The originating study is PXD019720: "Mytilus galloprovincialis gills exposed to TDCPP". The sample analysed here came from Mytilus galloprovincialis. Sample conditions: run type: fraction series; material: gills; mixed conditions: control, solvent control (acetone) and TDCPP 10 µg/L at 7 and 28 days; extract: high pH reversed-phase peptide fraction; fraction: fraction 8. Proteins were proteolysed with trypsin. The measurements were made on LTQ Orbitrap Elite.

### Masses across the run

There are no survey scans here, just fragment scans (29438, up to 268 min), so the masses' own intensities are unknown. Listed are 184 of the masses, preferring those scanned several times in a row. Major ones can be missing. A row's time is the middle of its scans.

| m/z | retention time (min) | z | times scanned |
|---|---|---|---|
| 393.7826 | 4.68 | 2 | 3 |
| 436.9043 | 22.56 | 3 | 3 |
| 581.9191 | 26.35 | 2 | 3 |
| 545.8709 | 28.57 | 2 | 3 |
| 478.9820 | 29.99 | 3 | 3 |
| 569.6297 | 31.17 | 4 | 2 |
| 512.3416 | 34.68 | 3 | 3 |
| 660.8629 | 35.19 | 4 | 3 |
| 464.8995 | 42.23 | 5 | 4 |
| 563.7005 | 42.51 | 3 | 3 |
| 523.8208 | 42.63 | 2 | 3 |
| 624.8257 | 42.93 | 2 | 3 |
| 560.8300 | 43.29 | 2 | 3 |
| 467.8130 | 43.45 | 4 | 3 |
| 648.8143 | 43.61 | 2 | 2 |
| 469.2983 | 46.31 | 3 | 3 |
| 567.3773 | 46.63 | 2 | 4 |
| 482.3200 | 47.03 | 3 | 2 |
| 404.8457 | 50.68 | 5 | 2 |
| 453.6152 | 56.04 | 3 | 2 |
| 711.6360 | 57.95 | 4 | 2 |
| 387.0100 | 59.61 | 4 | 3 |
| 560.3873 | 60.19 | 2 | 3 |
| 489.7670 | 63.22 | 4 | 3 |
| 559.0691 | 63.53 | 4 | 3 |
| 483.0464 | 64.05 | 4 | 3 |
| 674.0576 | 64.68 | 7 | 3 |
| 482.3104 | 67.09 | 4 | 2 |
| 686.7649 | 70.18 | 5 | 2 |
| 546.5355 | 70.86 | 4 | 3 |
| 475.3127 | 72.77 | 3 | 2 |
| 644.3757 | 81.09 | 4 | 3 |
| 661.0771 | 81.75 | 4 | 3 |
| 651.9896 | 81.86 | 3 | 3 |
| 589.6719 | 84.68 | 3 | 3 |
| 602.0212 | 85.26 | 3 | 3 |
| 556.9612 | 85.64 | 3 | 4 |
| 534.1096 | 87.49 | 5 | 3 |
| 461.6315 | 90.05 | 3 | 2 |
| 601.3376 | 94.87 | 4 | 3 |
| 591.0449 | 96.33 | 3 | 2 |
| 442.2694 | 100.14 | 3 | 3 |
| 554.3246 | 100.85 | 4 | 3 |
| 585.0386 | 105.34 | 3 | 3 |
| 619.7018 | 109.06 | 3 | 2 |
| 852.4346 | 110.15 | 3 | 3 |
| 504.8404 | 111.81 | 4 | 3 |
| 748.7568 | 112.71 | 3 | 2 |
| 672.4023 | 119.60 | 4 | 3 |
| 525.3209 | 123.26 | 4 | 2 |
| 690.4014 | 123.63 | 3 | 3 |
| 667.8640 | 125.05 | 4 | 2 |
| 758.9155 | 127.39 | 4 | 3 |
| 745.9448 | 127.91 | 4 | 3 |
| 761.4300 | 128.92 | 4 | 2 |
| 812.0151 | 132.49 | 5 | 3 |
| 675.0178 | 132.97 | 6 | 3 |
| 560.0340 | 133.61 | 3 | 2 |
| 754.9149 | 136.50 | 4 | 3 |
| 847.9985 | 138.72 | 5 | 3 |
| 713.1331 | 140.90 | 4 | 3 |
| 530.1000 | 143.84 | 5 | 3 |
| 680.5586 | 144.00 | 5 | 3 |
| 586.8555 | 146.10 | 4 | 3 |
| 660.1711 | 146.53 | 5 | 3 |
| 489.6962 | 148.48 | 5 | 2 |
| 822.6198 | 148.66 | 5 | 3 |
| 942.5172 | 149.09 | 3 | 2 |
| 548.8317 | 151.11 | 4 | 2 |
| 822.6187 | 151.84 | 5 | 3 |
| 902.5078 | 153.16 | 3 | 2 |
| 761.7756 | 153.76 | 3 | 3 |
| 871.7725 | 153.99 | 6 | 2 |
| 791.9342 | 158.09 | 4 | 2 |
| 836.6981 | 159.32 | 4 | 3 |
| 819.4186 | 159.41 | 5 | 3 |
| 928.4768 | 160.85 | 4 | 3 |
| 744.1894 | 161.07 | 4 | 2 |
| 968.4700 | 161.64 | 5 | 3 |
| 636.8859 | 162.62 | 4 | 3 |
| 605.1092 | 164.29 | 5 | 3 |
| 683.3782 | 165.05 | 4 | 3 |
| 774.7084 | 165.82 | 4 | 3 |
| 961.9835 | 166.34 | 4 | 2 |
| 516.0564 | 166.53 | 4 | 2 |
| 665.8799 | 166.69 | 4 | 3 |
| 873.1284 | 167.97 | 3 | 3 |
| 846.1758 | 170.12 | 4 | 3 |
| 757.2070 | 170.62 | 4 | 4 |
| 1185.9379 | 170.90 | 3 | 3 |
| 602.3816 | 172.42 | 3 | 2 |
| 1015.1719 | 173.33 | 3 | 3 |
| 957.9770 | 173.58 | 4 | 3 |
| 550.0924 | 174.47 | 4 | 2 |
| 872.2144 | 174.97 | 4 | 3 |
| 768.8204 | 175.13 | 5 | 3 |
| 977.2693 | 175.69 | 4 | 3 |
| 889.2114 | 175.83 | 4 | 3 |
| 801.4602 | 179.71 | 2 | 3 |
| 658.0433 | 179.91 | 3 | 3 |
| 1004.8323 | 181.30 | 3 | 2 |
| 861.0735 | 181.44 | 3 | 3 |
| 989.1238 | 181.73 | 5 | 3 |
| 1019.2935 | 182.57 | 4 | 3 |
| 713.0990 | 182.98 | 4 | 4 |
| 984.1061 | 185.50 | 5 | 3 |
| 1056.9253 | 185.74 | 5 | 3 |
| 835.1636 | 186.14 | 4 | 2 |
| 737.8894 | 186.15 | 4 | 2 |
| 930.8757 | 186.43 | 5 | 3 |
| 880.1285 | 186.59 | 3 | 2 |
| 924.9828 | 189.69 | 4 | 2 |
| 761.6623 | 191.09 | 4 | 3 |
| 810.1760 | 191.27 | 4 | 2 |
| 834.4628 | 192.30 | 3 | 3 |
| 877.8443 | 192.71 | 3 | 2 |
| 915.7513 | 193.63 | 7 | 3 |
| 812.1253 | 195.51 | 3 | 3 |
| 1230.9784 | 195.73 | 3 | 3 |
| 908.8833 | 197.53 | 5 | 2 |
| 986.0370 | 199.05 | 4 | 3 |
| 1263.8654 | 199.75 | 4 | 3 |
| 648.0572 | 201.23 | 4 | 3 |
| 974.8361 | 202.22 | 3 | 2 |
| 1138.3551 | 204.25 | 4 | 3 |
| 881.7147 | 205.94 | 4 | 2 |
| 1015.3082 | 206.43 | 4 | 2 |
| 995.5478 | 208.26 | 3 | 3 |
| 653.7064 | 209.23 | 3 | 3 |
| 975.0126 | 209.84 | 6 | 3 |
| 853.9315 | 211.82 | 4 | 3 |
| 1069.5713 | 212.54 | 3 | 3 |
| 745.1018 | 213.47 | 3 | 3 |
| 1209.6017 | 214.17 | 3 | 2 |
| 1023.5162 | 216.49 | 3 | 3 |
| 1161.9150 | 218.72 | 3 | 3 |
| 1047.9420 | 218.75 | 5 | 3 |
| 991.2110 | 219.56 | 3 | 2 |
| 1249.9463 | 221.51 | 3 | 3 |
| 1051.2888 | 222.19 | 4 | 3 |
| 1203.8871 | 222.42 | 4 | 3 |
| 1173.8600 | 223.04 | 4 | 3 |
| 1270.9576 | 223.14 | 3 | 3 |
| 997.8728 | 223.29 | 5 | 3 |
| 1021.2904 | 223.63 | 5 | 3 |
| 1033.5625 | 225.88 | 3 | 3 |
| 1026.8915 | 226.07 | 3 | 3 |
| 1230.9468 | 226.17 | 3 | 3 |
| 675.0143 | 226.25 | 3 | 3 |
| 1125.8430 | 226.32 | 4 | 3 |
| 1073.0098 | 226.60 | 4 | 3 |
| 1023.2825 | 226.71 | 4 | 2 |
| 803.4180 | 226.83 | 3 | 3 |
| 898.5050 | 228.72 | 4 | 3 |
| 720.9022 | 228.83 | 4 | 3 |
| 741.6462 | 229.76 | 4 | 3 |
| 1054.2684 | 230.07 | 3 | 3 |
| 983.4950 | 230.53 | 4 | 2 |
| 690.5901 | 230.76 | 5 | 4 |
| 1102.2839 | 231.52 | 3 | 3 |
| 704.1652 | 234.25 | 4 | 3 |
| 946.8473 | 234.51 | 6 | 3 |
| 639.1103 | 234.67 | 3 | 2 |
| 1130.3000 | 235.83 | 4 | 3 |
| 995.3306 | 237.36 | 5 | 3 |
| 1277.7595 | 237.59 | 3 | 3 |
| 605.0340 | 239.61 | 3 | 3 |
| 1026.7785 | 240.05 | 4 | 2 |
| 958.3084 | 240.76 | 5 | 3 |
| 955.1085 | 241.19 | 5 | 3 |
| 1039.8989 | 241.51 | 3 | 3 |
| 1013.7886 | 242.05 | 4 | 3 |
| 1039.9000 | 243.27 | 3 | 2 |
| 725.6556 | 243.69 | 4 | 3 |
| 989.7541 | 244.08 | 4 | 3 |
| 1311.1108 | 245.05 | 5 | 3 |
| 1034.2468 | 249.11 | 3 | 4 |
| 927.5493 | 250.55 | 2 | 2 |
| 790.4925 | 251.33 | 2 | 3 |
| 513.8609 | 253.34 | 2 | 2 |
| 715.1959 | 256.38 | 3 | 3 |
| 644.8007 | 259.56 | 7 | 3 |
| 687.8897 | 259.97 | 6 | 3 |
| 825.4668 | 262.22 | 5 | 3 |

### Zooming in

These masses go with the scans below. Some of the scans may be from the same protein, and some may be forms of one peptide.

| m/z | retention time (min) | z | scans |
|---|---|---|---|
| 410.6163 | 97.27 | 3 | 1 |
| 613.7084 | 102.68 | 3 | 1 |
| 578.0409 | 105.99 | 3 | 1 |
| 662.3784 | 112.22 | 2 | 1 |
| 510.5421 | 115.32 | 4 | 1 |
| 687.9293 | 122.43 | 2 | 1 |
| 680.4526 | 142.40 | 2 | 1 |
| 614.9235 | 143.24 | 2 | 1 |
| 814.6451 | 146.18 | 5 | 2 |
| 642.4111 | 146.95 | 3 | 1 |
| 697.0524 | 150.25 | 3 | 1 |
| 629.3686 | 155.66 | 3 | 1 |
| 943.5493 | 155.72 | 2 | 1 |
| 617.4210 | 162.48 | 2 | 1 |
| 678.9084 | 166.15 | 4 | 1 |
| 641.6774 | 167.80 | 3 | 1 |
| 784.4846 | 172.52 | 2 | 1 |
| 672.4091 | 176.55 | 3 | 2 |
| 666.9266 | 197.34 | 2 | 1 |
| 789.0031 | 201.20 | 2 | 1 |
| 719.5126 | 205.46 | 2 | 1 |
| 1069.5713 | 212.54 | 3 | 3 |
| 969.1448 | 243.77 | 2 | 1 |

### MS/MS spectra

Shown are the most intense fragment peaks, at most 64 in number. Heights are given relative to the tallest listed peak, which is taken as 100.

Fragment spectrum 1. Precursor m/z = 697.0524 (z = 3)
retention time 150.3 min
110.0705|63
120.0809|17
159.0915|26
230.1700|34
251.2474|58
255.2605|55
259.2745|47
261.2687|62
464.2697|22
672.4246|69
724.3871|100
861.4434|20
Interpretation: [TMT6plex]-AYPYHWAWLPQAK[TMT6plex]
How sure: 0.90
Annotation: 110.0705 (immonium H), 159.0915 (immonium W), 230.1700 (whole tag), 464.2697 (b2), 672.4246 (y4), 724.3871 (b4), 861.4434 (b5)

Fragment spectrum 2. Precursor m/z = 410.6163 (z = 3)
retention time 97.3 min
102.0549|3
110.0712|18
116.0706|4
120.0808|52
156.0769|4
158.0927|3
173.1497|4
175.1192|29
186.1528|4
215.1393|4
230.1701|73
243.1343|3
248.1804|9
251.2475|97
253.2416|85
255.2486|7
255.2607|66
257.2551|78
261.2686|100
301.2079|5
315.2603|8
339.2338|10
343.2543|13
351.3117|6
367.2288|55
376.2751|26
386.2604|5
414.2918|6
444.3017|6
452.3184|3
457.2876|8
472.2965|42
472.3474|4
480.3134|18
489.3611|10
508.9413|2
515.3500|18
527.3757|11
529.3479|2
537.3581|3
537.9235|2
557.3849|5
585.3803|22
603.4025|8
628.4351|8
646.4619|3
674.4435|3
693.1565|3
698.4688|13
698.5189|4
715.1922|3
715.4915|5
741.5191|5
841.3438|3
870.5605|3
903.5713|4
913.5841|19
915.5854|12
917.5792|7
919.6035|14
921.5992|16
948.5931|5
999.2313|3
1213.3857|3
Interpretation: no confident match

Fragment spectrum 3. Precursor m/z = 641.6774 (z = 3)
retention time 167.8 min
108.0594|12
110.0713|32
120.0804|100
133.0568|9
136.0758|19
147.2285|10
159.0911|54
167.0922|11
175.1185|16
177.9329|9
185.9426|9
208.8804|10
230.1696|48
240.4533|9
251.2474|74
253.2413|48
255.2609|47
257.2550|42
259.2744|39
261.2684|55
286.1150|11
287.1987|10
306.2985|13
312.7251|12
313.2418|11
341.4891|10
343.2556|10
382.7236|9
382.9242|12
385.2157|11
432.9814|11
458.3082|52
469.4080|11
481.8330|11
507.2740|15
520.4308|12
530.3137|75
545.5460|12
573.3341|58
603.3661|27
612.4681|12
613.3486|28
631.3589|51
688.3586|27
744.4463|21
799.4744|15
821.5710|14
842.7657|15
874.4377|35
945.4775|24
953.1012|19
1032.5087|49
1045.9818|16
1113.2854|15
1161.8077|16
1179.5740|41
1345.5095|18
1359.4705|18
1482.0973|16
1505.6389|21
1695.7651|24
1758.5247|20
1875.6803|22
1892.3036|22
Interpretation: DGK[TMT6plex]TIFSAWDDGIIR
How sure: 0.99
Annotation: 120.0804 (immonium F), 159.0911 (immonium W), 175.1185 (y1), 230.1696 (whole tag), 458.3082 (y4), 530.3137 (b3), 573.3341 (y5), 603.3661 (a4), 613.3486 (b4-H2O), 631.3589 (b4), 688.3586 (y6), 744.4463 (b5), 874.4377 (y7), 945.4775 (y8), 1032.5087 (y9), 1179.5740 (y10)

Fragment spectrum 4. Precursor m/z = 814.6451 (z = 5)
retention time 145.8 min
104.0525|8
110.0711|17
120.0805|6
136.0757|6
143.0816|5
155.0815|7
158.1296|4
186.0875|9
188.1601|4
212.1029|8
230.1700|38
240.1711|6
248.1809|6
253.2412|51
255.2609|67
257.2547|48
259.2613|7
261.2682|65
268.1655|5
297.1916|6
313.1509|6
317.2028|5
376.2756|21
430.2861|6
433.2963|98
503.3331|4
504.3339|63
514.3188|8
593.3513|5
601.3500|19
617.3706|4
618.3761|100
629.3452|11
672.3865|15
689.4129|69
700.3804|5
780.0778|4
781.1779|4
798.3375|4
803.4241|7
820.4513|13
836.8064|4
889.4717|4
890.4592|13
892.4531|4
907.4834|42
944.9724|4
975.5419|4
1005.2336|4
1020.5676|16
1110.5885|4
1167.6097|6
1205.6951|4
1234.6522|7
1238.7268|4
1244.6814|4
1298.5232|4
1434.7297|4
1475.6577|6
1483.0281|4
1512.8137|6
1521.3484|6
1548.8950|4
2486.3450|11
Interpretation: [TMT6plex]-SIYGNK[TMT6plex]FEDENFK[TMT6plex]LNHTGPGILSMANAGK[TMT6plex]
How sure: 0.90
Annotation: 104.0525 (immonium M), 110.0711 (immonium H), 120.0805 (immonium F), 136.0757 (immonium Y), 155.0815 (int GP), 186.0875 (int AN), 212.1029 (int GPG), 230.1700 (whole tag), 268.1655 (int PGI), 313.1509 (int TGPG), 317.2028 (b1), 376.2756 (y1), 430.2861 (b2), 433.2963 (y2), 504.3339 (y3), 593.3513 (b3), 601.3500 (y4-NH3), 618.3761 (y4), 672.3865 (y5-NH3), 689.4129 (y5), 803.4241 (y6-NH3), 820.4513 (y6), 889.4717 (y7-H2O), 890.4592 (y7-NH3), 907.4834 (y7), 1020.5676 (y8), 1512.8137 (b9)

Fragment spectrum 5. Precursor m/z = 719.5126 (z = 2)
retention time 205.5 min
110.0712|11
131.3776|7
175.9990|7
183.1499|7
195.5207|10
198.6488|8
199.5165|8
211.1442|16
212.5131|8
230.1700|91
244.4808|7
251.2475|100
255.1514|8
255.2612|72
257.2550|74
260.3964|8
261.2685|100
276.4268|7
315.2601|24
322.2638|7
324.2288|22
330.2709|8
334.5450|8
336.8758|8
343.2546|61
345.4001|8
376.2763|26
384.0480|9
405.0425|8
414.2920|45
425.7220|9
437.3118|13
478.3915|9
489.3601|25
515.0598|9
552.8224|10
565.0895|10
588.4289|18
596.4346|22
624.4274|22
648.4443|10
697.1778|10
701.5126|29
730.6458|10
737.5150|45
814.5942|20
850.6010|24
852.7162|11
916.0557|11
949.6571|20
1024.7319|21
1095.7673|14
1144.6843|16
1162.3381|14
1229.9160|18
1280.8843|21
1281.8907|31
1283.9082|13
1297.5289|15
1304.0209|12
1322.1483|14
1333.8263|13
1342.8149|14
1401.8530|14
Interpretation: [TMT6plex]-LAPILLVLK[TMT6plex]
How sure: 0.99
Annotation: 230.1700 (whole tag), 315.2601 (a1), 324.2288 (int PIL), 343.2546 (b1), 376.2763 (y1), 414.2920 (b2), 437.3118 (int PILL), 489.3601 (y2), 588.4289 (y3), 596.4346 (a4), 624.4274 (b4), 701.5126 (y4), 737.5150 (b5), 814.5942 (y5), 850.6010 (b6), 949.6571 (b7), 1024.7319 (y7), 1095.7673 (y8)

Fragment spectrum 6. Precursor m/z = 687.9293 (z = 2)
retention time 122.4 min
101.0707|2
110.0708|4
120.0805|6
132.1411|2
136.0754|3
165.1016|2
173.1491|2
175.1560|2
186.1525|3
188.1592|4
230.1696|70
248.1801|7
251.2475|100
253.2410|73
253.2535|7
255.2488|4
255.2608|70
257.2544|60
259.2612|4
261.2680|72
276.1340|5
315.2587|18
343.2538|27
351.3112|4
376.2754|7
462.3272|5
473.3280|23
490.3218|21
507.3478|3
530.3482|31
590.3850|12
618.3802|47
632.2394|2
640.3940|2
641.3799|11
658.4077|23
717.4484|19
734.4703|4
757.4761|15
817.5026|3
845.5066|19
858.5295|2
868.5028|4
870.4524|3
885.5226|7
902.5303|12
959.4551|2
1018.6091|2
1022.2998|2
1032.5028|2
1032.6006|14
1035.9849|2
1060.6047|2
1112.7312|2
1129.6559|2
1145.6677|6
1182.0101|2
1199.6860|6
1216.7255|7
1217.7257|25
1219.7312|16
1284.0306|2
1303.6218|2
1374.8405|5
Interpretation: [TMT6plex]-LFQVQGPK[TMT6plex]
How sure: 0.99
Annotation: 101.0707 (immonium Q), 120.0805 (immonium F), 230.1696 (whole tag), 315.2587 (a1), 343.2538 (b1), 376.2754 (y1), 462.3272 (a2), 473.3280 (y2), 490.3218 (b2), 530.3482 (y3), 590.3850 (a3), 618.3802 (b3), 640.3940 (y4-H2O), 641.3799 (y4-NH3), 658.4077 (y4), 717.4484 (b4), 757.4761 (y5), 845.5066 (b5), 868.5028 (y6-NH3), 902.5303 (b6), 1032.6006 (y7), 1374.8405 (precursor)

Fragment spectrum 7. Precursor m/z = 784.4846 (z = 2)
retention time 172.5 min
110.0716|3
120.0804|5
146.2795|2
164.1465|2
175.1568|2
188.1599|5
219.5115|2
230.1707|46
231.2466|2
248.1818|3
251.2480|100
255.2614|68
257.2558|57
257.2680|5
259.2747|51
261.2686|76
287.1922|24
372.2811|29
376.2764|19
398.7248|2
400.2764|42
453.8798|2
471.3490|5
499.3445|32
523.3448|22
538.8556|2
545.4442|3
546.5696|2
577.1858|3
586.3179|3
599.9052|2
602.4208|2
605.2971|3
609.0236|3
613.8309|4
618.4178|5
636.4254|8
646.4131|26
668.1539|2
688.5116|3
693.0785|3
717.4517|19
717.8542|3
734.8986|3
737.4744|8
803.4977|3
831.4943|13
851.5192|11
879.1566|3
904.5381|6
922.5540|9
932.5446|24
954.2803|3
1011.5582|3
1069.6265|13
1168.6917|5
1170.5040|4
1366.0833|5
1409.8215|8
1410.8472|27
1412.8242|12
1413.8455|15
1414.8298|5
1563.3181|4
Interpretation: [TMT6plex]-GIVFANTLFK[TMT6plex]
How sure: 0.99
Annotation: 120.0804 (immonium F), 230.1707 (whole tag), 287.1922 (b1), 372.2811 (a2), 376.2764 (y1), 400.2764 (b2), 471.3490 (a3), 499.3445 (b3), 523.3448 (y2), 618.4178 (y3-H2O), 636.4254 (y3), 646.4131 (b4), 717.4517 (b5), 737.4744 (y4), 803.4977 (a6), 831.4943 (b6), 851.5192 (y5), 904.5381 (y6-H2O), 922.5540 (y6), 932.5446 (b7), 1069.6265 (y7), 1168.6917 (y8)

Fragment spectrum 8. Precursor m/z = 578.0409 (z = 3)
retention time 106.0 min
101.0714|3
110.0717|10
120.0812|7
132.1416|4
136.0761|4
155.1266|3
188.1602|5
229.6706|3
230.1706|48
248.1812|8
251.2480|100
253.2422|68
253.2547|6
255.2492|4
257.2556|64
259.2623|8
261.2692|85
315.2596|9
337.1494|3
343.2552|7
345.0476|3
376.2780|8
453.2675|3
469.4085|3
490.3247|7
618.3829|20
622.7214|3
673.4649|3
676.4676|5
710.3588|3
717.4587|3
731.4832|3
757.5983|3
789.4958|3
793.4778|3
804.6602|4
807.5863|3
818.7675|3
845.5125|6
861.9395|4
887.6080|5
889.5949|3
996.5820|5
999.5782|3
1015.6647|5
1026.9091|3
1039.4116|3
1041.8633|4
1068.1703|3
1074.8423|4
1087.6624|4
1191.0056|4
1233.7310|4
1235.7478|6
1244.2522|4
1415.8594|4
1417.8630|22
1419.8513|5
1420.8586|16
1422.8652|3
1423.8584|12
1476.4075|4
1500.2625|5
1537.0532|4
Compared with scan 6, the neutral mass is about 357.26 Da heavier. Recurring here: scan 6's b1, b2, b3, b4, b5 and y1. Shifted by that mass: that scan's y3 to 887.6080 (y4 here), y4 to 1015.6647 (y5 here).
Interpretation: [TMT6plex]-LFQVQGPK[TMT6plex]K[TMT6plex]
How sure: 0.90
Annotation: 101.0714 (immonium Q), 120.0812 (immonium F), 230.1706 (whole tag), 315.2596 (a1), 343.2552 (b1), 376.2780 (y1), 490.3247 (b2), 618.3829 (b3), 717.4587 (b4), 845.5125 (b5), 887.6080 (y4), 999.5782 (b7), 1015.6647 (y5)

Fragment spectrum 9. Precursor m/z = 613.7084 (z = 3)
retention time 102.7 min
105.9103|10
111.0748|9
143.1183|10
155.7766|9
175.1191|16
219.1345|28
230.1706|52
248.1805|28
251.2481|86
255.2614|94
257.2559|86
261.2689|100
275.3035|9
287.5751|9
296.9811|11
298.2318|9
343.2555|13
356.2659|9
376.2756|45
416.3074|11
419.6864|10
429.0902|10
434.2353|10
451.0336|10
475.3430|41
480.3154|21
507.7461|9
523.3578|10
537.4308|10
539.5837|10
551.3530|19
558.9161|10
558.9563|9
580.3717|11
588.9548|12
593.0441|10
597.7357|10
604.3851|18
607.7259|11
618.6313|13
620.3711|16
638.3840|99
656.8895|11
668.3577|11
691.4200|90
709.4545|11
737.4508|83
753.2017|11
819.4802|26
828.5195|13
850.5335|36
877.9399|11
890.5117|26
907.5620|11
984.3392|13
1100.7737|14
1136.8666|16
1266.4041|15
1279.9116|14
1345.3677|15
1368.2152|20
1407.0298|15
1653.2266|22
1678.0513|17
Interpretation: [TMT6plex]-LHASVLVAQSEVK[TMT6plex]
How sure: 0.99
Annotation: 230.1706 (whole tag), 343.2555 (b1), 376.2756 (y1), 475.3430 (y2), 480.3154 (b2), 523.3578 (a3), 551.3530 (b3), 604.3851 (y3), 620.3711 (b4-H2O), 638.3840 (b4), 691.4200 (y4), 709.4545 (a5), 737.4508 (b5), 819.4802 (y5), 850.5335 (b6), 890.5117 (y6)

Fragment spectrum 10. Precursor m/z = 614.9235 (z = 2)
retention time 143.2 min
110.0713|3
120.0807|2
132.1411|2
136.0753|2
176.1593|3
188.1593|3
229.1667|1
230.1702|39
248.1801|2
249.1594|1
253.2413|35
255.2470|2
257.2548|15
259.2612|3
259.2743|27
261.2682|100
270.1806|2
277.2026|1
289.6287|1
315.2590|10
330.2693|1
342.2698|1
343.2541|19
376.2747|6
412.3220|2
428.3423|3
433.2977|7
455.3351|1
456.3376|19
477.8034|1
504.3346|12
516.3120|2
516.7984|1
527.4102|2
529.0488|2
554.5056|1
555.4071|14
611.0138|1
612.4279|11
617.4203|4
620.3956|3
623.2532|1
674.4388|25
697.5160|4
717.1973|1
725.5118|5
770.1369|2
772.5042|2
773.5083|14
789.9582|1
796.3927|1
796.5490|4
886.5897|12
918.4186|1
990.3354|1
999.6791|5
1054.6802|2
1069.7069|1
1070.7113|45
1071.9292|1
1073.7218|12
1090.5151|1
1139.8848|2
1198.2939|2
Interpretation: [TMT6plex]-LLVGLAGK[TMT6plex]
How sure: 0.99
Annotation: 230.1702 (whole tag), 270.1806 (int LVG), 315.2590 (a1), 343.2541 (b1), 376.2747 (y1), 428.3423 (a2), 433.2977 (y2), 456.3376 (b2), 504.3346 (y3), 527.4102 (a3), 555.4071 (b3), 612.4279 (b4), 617.4203 (y4), 674.4388 (y5), 697.5160 (a5), 725.5118 (b5), 773.5083 (y6), 796.5490 (b6), 886.5897 (y7)

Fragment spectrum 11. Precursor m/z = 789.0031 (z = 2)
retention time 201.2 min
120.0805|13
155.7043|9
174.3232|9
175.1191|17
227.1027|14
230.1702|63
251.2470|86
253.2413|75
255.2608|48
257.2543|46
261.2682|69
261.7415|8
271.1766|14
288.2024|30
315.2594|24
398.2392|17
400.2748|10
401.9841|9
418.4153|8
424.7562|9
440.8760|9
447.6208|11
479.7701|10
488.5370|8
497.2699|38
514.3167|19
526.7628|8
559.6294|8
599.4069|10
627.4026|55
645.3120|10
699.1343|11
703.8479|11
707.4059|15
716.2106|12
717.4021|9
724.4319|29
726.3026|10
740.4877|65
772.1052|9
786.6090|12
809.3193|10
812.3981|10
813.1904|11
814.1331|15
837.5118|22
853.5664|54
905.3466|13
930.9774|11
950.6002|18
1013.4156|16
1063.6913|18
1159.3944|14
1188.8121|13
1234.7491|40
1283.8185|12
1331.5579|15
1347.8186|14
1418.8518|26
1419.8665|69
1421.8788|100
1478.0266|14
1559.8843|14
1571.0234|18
Interpretation: [TMT6plex]-LGNLIIPLPEIR
How sure: 0.99
Annotation: 175.1191 (y1), 230.1702 (whole tag), 271.1766 (y2-NH3), 288.2024 (y2), 315.2594 (a1), 398.2392 (int GNLI), 400.2748 (b2), 497.2699 (y4-NH3), 514.3167 (b3), 599.4069 (a4), 627.4026 (b4), 707.4059 (y6-NH3), 724.4319 (y6), 740.4877 (b5), 837.5118 (y7), 853.5664 (b6), 950.6002 (y8), 1063.6913 (b8), 1234.7491 (y11)

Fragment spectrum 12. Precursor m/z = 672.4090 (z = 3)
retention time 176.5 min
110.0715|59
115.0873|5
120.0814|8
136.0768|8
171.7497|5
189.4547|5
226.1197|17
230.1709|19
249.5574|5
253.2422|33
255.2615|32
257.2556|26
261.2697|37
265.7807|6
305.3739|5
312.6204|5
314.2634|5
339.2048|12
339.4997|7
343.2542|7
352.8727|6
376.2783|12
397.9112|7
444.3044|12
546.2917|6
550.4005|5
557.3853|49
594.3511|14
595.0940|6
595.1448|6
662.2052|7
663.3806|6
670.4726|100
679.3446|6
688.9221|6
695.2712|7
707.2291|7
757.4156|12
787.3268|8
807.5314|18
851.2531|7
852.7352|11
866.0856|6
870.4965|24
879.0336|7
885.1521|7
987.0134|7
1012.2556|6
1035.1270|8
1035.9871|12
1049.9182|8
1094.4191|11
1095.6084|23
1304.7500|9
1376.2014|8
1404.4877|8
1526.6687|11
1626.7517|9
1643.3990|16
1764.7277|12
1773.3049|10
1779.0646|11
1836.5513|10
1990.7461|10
Interpretation: [TMT6plex]-LTLLHIPQLYSMK[TMT6plex]
How sure: 0.99
Annotation: 110.0715 (immonium H), 136.0768 (immonium Y), 230.1709 (whole tag), 339.2048 (int IPQ), 343.2542 (b1), 376.2783 (y1), 444.3044 (b2), 557.3853 (b3), 594.3511 (y3), 670.4726 (b4), 757.4156 (y4), 807.5314 (b5), 870.4965 (y5), 1095.6084 (y7)

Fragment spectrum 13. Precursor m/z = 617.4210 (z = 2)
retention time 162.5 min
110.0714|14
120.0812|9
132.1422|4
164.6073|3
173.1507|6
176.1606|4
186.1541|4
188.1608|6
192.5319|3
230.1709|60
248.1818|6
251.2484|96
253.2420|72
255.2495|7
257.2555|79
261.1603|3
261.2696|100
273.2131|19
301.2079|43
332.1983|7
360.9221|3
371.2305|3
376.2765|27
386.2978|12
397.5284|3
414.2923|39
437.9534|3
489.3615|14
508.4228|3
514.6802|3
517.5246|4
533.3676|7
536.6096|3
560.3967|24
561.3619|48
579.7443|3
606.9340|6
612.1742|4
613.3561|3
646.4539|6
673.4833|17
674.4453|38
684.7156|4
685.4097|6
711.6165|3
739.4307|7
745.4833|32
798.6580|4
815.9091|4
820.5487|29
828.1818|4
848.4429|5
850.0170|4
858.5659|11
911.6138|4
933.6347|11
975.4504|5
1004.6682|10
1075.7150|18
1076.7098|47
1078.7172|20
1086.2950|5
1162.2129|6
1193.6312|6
Interpretation: [TMT6plex]-AIFLALK[TMT6plex]
How sure: 0.99
Annotation: 120.0812 (immonium F), 230.1709 (whole tag), 273.2131 (a1), 301.2079 (b1), 332.1983 (int FLA), 376.2765 (y1), 386.2978 (a2), 414.2923 (b2), 489.3615 (y2), 533.3676 (a3), 560.3967 (y3), 561.3619 (b3), 646.4539 (a4), 673.4833 (y4), 674.4453 (b4), 745.4833 (b5), 820.5487 (y5), 858.5659 (b6), 933.6347 (y6)

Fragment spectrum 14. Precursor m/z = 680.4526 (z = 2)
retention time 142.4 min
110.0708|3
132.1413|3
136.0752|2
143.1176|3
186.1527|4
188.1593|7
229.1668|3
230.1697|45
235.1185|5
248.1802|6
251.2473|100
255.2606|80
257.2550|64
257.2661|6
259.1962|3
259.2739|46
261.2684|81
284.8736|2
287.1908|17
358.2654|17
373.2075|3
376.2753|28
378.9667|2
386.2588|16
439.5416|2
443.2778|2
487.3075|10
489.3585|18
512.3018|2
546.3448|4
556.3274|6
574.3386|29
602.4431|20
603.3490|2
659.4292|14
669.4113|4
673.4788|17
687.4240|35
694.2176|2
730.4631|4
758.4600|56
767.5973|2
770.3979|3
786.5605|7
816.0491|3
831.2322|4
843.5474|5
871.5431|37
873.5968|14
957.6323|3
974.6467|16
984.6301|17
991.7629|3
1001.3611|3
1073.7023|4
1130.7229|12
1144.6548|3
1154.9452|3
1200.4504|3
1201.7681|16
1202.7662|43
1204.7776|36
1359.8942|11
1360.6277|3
Interpretation: [TMT6plex]-GVTSLALLK[TMT6plex]
How sure: 0.99
Annotation: 230.1697 (whole tag), 259.1962 (a1), 287.1908 (b1), 358.2654 (a2), 373.2075 (int TSLA), 376.2753 (y1), 386.2588 (b2), 487.3075 (b3), 489.3585 (y2), 546.3448 (a4), 556.3274 (b4-H2O), 574.3386 (b4), 602.4431 (y3), 659.4292 (a5), 669.4113 (b5-H2O), 673.4788 (y4), 687.4240 (b5), 730.4631 (a6), 758.4600 (b6), 786.5605 (y5), 843.5474 (a7), 871.5431 (b7), 873.5968 (y6), 974.6467 (y7), 984.6301 (b8), 1073.7023 (y8), 1359.8942 (precursor)

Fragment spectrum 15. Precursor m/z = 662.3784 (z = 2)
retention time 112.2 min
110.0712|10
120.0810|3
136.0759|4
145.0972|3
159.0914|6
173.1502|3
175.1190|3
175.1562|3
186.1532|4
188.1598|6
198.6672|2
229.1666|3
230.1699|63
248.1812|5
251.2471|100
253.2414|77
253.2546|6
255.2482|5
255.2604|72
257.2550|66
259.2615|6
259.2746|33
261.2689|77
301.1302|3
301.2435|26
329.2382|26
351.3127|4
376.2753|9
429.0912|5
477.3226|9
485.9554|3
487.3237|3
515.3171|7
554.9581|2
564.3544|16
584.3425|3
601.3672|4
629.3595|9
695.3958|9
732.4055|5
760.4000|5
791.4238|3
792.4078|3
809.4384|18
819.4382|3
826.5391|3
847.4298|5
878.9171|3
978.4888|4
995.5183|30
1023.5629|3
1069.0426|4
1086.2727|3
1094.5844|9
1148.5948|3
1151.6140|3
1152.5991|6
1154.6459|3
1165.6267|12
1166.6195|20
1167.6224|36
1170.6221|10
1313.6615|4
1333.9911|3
Interpretation: [TMT6plex]-VWNMSTK[TMT6plex]
How sure: 0.99
Annotation: 159.0914 (immonium W), 230.1699 (whole tag), 301.2435 (a1), 329.2382 (b1), 376.2753 (y1), 477.3226 (y2), 487.3237 (a2), 515.3171 (b2), 564.3544 (y3), 601.3672 (a3), 629.3595 (b3), 695.3958 (y4), 732.4055 (a4), 760.4000 (b4), 791.4238 (y5-H2O), 792.4078 (y5-NH3), 809.4384 (y5), 819.4382 (a5), 847.4298 (b5), 978.4888 (y6-NH3), 995.5183 (y6)

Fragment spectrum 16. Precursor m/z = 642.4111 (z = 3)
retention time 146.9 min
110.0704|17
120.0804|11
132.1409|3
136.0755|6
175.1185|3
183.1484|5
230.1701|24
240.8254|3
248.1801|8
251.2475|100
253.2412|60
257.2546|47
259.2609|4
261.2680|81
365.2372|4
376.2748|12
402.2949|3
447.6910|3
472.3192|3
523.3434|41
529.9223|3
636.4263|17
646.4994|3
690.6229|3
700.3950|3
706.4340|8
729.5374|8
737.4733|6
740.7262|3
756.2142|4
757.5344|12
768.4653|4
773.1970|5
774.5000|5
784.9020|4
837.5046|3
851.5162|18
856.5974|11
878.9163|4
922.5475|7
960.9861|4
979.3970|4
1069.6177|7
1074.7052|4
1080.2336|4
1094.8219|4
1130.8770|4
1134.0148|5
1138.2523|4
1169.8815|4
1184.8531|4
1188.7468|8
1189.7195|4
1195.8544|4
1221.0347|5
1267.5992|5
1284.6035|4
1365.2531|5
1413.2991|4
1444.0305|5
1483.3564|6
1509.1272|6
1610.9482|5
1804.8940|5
Against scan 7, the neutral mass is about 357.26 Da heavier. Recurring here: that scan's y1, y2, y3, y4, y5, y6 and y7. Moved by the same mass: scan 7's b2 to 757.5344 (b3 here), b3 to 856.5974 (b4 here), b5 to 1074.7052 (b6 here), b6 to 1188.7468 (b7 here).
Interpretation: [TMT6plex]-K[TMT6plex]GIVFANTLFK[TMT6plex]
How sure: 0.99
Annotation: 120.0804 (immonium F), 230.1701 (whole tag), 376.2748 (y1), 523.3434 (y2), 636.4263 (y3), 729.5374 (a3), 737.4733 (y4), 757.5344 (b3), 851.5162 (y5), 856.5974 (b4), 922.5475 (y6), 1069.6177 (y7), 1074.7052 (b6), 1188.7468 (b7)

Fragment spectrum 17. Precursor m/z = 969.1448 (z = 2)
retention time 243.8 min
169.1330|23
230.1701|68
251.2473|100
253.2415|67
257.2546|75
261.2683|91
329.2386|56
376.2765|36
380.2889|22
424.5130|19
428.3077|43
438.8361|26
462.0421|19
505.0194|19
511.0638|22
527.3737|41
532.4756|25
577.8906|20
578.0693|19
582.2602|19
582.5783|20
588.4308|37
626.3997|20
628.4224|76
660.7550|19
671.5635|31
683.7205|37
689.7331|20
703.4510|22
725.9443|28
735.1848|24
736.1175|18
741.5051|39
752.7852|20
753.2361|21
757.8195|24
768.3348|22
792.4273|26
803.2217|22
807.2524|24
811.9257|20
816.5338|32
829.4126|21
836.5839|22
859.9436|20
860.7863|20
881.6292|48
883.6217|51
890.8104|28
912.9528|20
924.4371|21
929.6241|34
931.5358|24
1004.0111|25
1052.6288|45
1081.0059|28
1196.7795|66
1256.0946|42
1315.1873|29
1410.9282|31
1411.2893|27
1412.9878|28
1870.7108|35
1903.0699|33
Interpretation: [TMT6plex]-VVVTLPVALIDLVK[TMT6plex]
How sure: 0.99
Annotation: 230.1701 (whole tag), 329.2386 (b1), 376.2765 (y1), 428.3077 (b2), 527.3737 (b3), 588.4308 (y3), 628.4224 (b4), 703.4510 (y4), 741.5051 (b5), 816.5338 (y5), 929.6241 (y6), 1196.7795 (y9), 1410.9282 (y11)

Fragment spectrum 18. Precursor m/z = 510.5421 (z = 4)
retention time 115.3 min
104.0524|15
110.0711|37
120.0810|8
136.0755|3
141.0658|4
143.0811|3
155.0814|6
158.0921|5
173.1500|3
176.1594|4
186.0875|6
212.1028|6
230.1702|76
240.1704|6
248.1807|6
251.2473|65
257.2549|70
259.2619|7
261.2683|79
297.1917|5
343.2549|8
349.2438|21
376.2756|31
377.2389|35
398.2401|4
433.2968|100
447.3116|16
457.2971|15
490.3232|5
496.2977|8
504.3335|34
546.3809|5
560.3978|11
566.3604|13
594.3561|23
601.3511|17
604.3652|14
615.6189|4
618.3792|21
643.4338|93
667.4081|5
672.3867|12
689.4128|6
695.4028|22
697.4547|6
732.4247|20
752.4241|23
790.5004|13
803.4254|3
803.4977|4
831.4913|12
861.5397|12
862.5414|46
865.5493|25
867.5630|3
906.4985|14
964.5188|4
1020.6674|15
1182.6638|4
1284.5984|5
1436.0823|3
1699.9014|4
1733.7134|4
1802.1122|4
Against scan 4, this peptide measures about 2030.05 Da lighter. Recurring here: that scan's y1, y2, y3, y4 and y5.
Interpretation: [TMT6plex]-LNHTGPGILSMANAGK[TMT6plex]
How sure: 0.99
Annotation: 104.0524 (immonium M), 110.0711 (immonium H), 212.1028 (int GPG), 230.1702 (whole tag), 343.2549 (b1), 376.2756 (y1), 433.2968 (y2), 457.2971 (b2), 504.3335 (y3), 566.3604 (a3), 594.3561 (b3), 601.3511 (y4-NH3), 618.3792 (y4), 667.4081 (a4), 672.3867 (y5-NH3), 689.4128 (y5), 695.4028 (b4), 752.4241 (b5), 803.4254 (y6-NH3), 906.4985 (b7)

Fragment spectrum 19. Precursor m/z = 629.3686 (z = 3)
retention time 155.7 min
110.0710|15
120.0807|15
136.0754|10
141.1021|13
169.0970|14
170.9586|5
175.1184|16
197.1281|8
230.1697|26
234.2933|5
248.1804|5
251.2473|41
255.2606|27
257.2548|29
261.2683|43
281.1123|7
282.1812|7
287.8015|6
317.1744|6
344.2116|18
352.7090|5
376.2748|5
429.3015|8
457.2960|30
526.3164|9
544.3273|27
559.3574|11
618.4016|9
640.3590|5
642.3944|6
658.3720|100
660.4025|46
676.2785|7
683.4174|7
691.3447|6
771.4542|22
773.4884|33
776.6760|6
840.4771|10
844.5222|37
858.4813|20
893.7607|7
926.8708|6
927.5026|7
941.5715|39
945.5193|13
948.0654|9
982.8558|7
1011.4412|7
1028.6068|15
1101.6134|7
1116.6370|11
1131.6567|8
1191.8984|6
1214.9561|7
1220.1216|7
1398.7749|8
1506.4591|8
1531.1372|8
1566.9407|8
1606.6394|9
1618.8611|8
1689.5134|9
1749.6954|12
Interpretation: [TMT6plex]-NLSNLSSPAITSIALR
How sure: 0.99
Annotation: 141.1021 (int PA-CO), 169.0970 (int PA), 175.1184 (y1), 230.1697 (whole tag), 282.1812 (int PAI), 344.2116 (b1), 429.3015 (a2), 457.2960 (b2), 526.3164 (b3-H2O), 544.3273 (b3), 559.3574 (y5), 640.3590 (b4-H2O), 642.3944 (y6-H2O), 658.3720 (b4), 660.4025 (y6), 771.4542 (b5), 773.4884 (y7), 840.4771 (b6-H2O), 844.5222 (y8), 858.4813 (b6), 927.5026 (b7-H2O), 941.5715 (y9), 945.5193 (b7), 1028.6068 (y10)

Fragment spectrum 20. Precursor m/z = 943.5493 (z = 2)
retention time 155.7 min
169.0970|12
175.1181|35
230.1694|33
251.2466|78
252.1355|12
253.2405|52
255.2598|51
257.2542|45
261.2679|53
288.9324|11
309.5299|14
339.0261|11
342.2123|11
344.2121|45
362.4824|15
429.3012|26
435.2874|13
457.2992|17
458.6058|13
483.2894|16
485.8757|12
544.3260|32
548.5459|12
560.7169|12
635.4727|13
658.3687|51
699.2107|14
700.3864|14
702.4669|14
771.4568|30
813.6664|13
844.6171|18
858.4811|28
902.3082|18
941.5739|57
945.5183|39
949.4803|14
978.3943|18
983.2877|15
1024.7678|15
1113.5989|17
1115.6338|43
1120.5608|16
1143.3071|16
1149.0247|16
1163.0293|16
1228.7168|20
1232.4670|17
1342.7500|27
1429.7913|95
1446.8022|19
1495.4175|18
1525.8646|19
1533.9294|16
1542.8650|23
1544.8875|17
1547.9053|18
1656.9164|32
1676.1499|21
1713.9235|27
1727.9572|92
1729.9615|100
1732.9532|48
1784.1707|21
The same neutral mass as scan 19, at another charge and at about the same time. Recurring here: that scan's b2, b3, b4, b5, b6, b7, y1 and y9.
Interpretation: [TMT6plex]-NLSNLSSPAITSIALR
How sure: 0.99
Annotation: 175.1181 (y1), 230.1694 (whole tag), 342.2123 (y3-NH3), 344.2121 (b1), 429.3012 (a2), 457.2992 (b2), 544.3260 (b3), 658.3687 (b4), 771.4568 (b5), 858.4811 (b6), 941.5739 (y9), 945.5183 (b7), 1113.5989 (b9), 1115.6338 (y11), 1228.7168 (y12), 1342.7500 (y13), 1429.7913 (y14), 1525.8646 (y15-NH3), 1542.8650 (y15)

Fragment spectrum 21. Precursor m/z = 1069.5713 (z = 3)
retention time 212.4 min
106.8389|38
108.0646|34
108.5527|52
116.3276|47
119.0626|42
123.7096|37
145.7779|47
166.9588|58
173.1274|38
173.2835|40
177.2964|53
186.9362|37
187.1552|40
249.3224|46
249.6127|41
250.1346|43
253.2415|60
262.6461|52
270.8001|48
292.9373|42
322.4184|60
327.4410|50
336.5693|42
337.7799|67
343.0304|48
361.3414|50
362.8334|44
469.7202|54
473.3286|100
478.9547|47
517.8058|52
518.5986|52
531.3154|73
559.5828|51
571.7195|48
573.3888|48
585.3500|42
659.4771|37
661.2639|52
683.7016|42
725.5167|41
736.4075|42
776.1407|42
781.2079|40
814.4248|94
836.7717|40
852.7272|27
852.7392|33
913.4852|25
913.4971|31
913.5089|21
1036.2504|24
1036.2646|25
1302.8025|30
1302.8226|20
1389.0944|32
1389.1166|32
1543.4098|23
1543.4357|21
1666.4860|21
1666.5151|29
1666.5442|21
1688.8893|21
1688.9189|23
Interpretation: [TMT6plex]-MVAPADVQMTAFVSSSDVLHSFALPK[TMT6plex]
How sure: 0.60
Annotation: 473.3286 (y2), 531.3154 (b3), 814.4248 (b6), 913.4971 (b7)

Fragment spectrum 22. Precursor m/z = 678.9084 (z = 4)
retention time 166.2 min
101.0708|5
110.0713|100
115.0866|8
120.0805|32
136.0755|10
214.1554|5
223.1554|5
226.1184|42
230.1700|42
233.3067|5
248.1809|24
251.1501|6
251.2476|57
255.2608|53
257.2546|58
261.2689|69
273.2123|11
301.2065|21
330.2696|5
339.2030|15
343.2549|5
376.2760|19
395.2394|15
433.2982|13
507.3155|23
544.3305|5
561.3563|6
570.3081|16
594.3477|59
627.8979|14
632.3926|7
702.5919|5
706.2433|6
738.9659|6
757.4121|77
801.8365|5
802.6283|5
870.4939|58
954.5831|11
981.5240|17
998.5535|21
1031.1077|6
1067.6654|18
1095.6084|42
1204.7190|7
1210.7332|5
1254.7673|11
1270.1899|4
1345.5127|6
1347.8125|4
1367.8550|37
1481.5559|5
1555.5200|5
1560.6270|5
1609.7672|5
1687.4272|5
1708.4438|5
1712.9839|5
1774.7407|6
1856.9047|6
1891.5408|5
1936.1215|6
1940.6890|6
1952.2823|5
Relative to scan 12, the neutral mass is about 697.40 Da heavier. Recurring here: scan 12's y1, y3, y4, y5 and y7. Moved by the same mass: scan 12's b4 to 1367.8550 (b9 here).
Interpretation: [TMT6plex]-APGDK[TMT6plex]LTLLHIPQLYSMK[TMT6plex]
How sure: 0.99
Annotation: 101.0708 (immonium Q), 110.0713 (immonium H), 136.0755 (immonium Y), 223.1554 (int LH-CO), 226.1184 (int PQ), 230.1700 (whole tag), 251.1501 (int LH), 273.2123 (a1), 301.2065 (b1), 339.2030 (int IPQ), 376.2760 (y1), 507.3155 (y2), 570.3081 (b4), 594.3477 (y3), 627.8979 (b8(2+)), 757.4121 (y4), 870.4939 (y5), 981.5240 (y6-NH3), 998.5535 (y6), 1095.6084 (y7), 1367.8550 (b9)

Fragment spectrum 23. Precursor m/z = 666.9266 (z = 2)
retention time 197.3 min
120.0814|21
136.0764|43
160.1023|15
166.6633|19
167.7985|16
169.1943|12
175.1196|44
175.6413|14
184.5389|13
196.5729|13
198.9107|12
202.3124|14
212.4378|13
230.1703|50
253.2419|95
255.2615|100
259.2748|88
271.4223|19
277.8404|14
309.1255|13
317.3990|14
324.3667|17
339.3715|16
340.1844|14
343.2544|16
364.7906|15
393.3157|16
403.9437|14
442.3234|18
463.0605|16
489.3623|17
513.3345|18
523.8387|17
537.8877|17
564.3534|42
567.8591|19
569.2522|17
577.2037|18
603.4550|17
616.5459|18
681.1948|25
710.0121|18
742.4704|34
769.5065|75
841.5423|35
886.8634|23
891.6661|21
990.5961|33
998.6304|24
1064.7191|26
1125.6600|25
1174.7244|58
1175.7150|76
Interpretation: [TMT6plex]-LVVLDYIIR
How sure: 0.40
Annotation: 136.0764 (immonium Y), 175.1196 (y1), 230.1703 (whole tag), 343.2544 (b1), 442.3234 (b2), 564.3534 (y4), 769.5065 (b5), 990.5961 (y8)

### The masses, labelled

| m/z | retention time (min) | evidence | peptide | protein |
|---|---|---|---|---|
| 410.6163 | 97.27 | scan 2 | not assigned | - |
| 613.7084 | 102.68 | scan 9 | [TMT6plex]-LHASVLVAQSEVK[TMT6plex] | Outer dynein arm-docking complex subunit 4 (A0A8B6DRX3) |
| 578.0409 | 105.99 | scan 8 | [TMT6plex]-LFQVQGPK[TMT6plex]K[TMT6plex] | Cilia- and flagella-associated protein 52 (A0A8B6F1U6) |
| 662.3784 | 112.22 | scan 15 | [TMT6plex]-VWNMSTK[TMT6plex] | Cilia- and flagella-associated protein 52 (A0A8B6F1U6) |
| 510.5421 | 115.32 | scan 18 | [TMT6plex]-LNHTGPGILSMANAGK[TMT6plex] | Peptidyl-prolyl cis-trans isomerase (A0A8B6BIH5) |
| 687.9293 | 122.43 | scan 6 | [TMT6plex]-LFQVQGPK[TMT6plex] | Cilia- and flagella-associated protein 52 (A0A8B6F1U6) |
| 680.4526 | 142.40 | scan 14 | [TMT6plex]-GVTSLALLK[TMT6plex] | Cilia- and flagella-associated protein 52 (A0A8B6F1U6) |
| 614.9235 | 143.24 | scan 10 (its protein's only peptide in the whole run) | [TMT6plex]-LLVGLAGK[TMT6plex] | a variant or close relative of NTR domain-containing protein (A0A8B6BPL4) (rests on one peptide) |
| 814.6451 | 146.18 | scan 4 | [TMT6plex]-SIYGNK[TMT6plex]FEDENFK[TMT6plex]LNHTGPGILSMANAGK[TMT6plex] | Peptidyl-prolyl cis-trans isomerase (A0A8B6BIH5) |
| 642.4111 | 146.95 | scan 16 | [TMT6plex]-K[TMT6plex]GIVFANTLFK[TMT6plex] | Cilia- and flagella-associated protein 52 (A0A8B6F1U6) |
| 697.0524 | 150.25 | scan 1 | [TMT6plex]-AYPYHWAWLPQAK[TMT6plex] | Phosphatidylinositol 4-kinase type 2 (A0A8B6FSX9) |
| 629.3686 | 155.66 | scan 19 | [TMT6plex]-NLSNLSSPAITSIALR | Cilia- and flagella-associated protein 52 (A0A8B6F1U6) |
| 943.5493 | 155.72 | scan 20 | [TMT6plex]-NLSNLSSPAITSIALR | Cilia- and flagella-associated protein 52 (A0A8B6F1U6) |
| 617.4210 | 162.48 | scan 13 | [TMT6plex]-AIFLALK[TMT6plex] | UDP-glucose:glycoprotein glucosyltransferase (A0A8B6CDP2) |
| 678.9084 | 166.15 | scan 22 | [TMT6plex]-APGDK[TMT6plex]LTLLHIPQLYSMK[TMT6plex] | UspA domain-containing protein (A0A8B6H6V5) |
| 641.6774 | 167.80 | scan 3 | DGK[TMT6plex]TIFSAWDDGIIR | Cilia- and flagella-associated protein 52 (A0A8B6F1U6) |
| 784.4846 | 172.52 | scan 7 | [TMT6plex]-GIVFANTLFK[TMT6plex] | Cilia- and flagella-associated protein 52 (A0A8B6F1U6) |
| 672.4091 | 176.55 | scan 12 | [TMT6plex]-LTLLHIPQLYSMK[TMT6plex] | UspA domain-containing protein (A0A8B6H6V5) |
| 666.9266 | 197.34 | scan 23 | [TMT6plex]-LVVLDYIIR (only a guess) | Phosphatidylinositol 4-kinase type 2 (A0A8B6FSX9), if the peptide is right |
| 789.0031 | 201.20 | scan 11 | [TMT6plex]-LGNLIIPLPEIR | Heat shock 70 kDa protein (A0A8B6ET28) |
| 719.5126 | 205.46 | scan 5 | [TMT6plex]-LAPILLVLK[TMT6plex] | UDP-glucose:glycoprotein glucosyltransferase (A0A8B6CDP2) |
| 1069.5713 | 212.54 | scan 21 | [TMT6plex]-MVAPADVQMTAFVSSSDVLHSFALPK[TMT6plex] (uncertain) | COII, if the peptide is right |
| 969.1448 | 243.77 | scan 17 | [TMT6plex]-VVVTLPVALIDLVK[TMT6plex] | a variant or close relative of Heat shock 70 kDa protein (A0A8B6ET28) |

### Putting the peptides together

- Scans 3, 6, 7, 8, 14, 15, 16, 19 and 20: 8 peptides of Cilia- and flagella-associated protein 52 (MGAL_10B001366, A0A8B6F1U6). These scans cover residues 238-246, 252-260, 299-314, 400-406, 427-441 and 551-561 of its 677 residues.
- Scans 4 and 18: 2 peptides of Peptidyl-prolyl cis-trans isomerase (MGAL_10B026660, A0A8B6BIH5). These scans cover residues 91-119 of its 178 residues.
- Scans 5 and 13: 2 peptides of UDP-glucose:glycoprotein glucosyltransferase (MGAL_10B055210, A0A8B6CDP2). These scans cover residues 785-791 and 976-984 of its 1527 residues.
- Scans 11 and 17: 2 peptides of Heat shock 70 kDa protein (MGAL_10B050492, A0A8B6ET28) or of its close relatives.
- Scans 12 and 22: 2 peptides of UspA domain-containing protein (MGAL_10B076324, A0A8B6H6V5). These scans cover residues 31-48 of its 144 residues.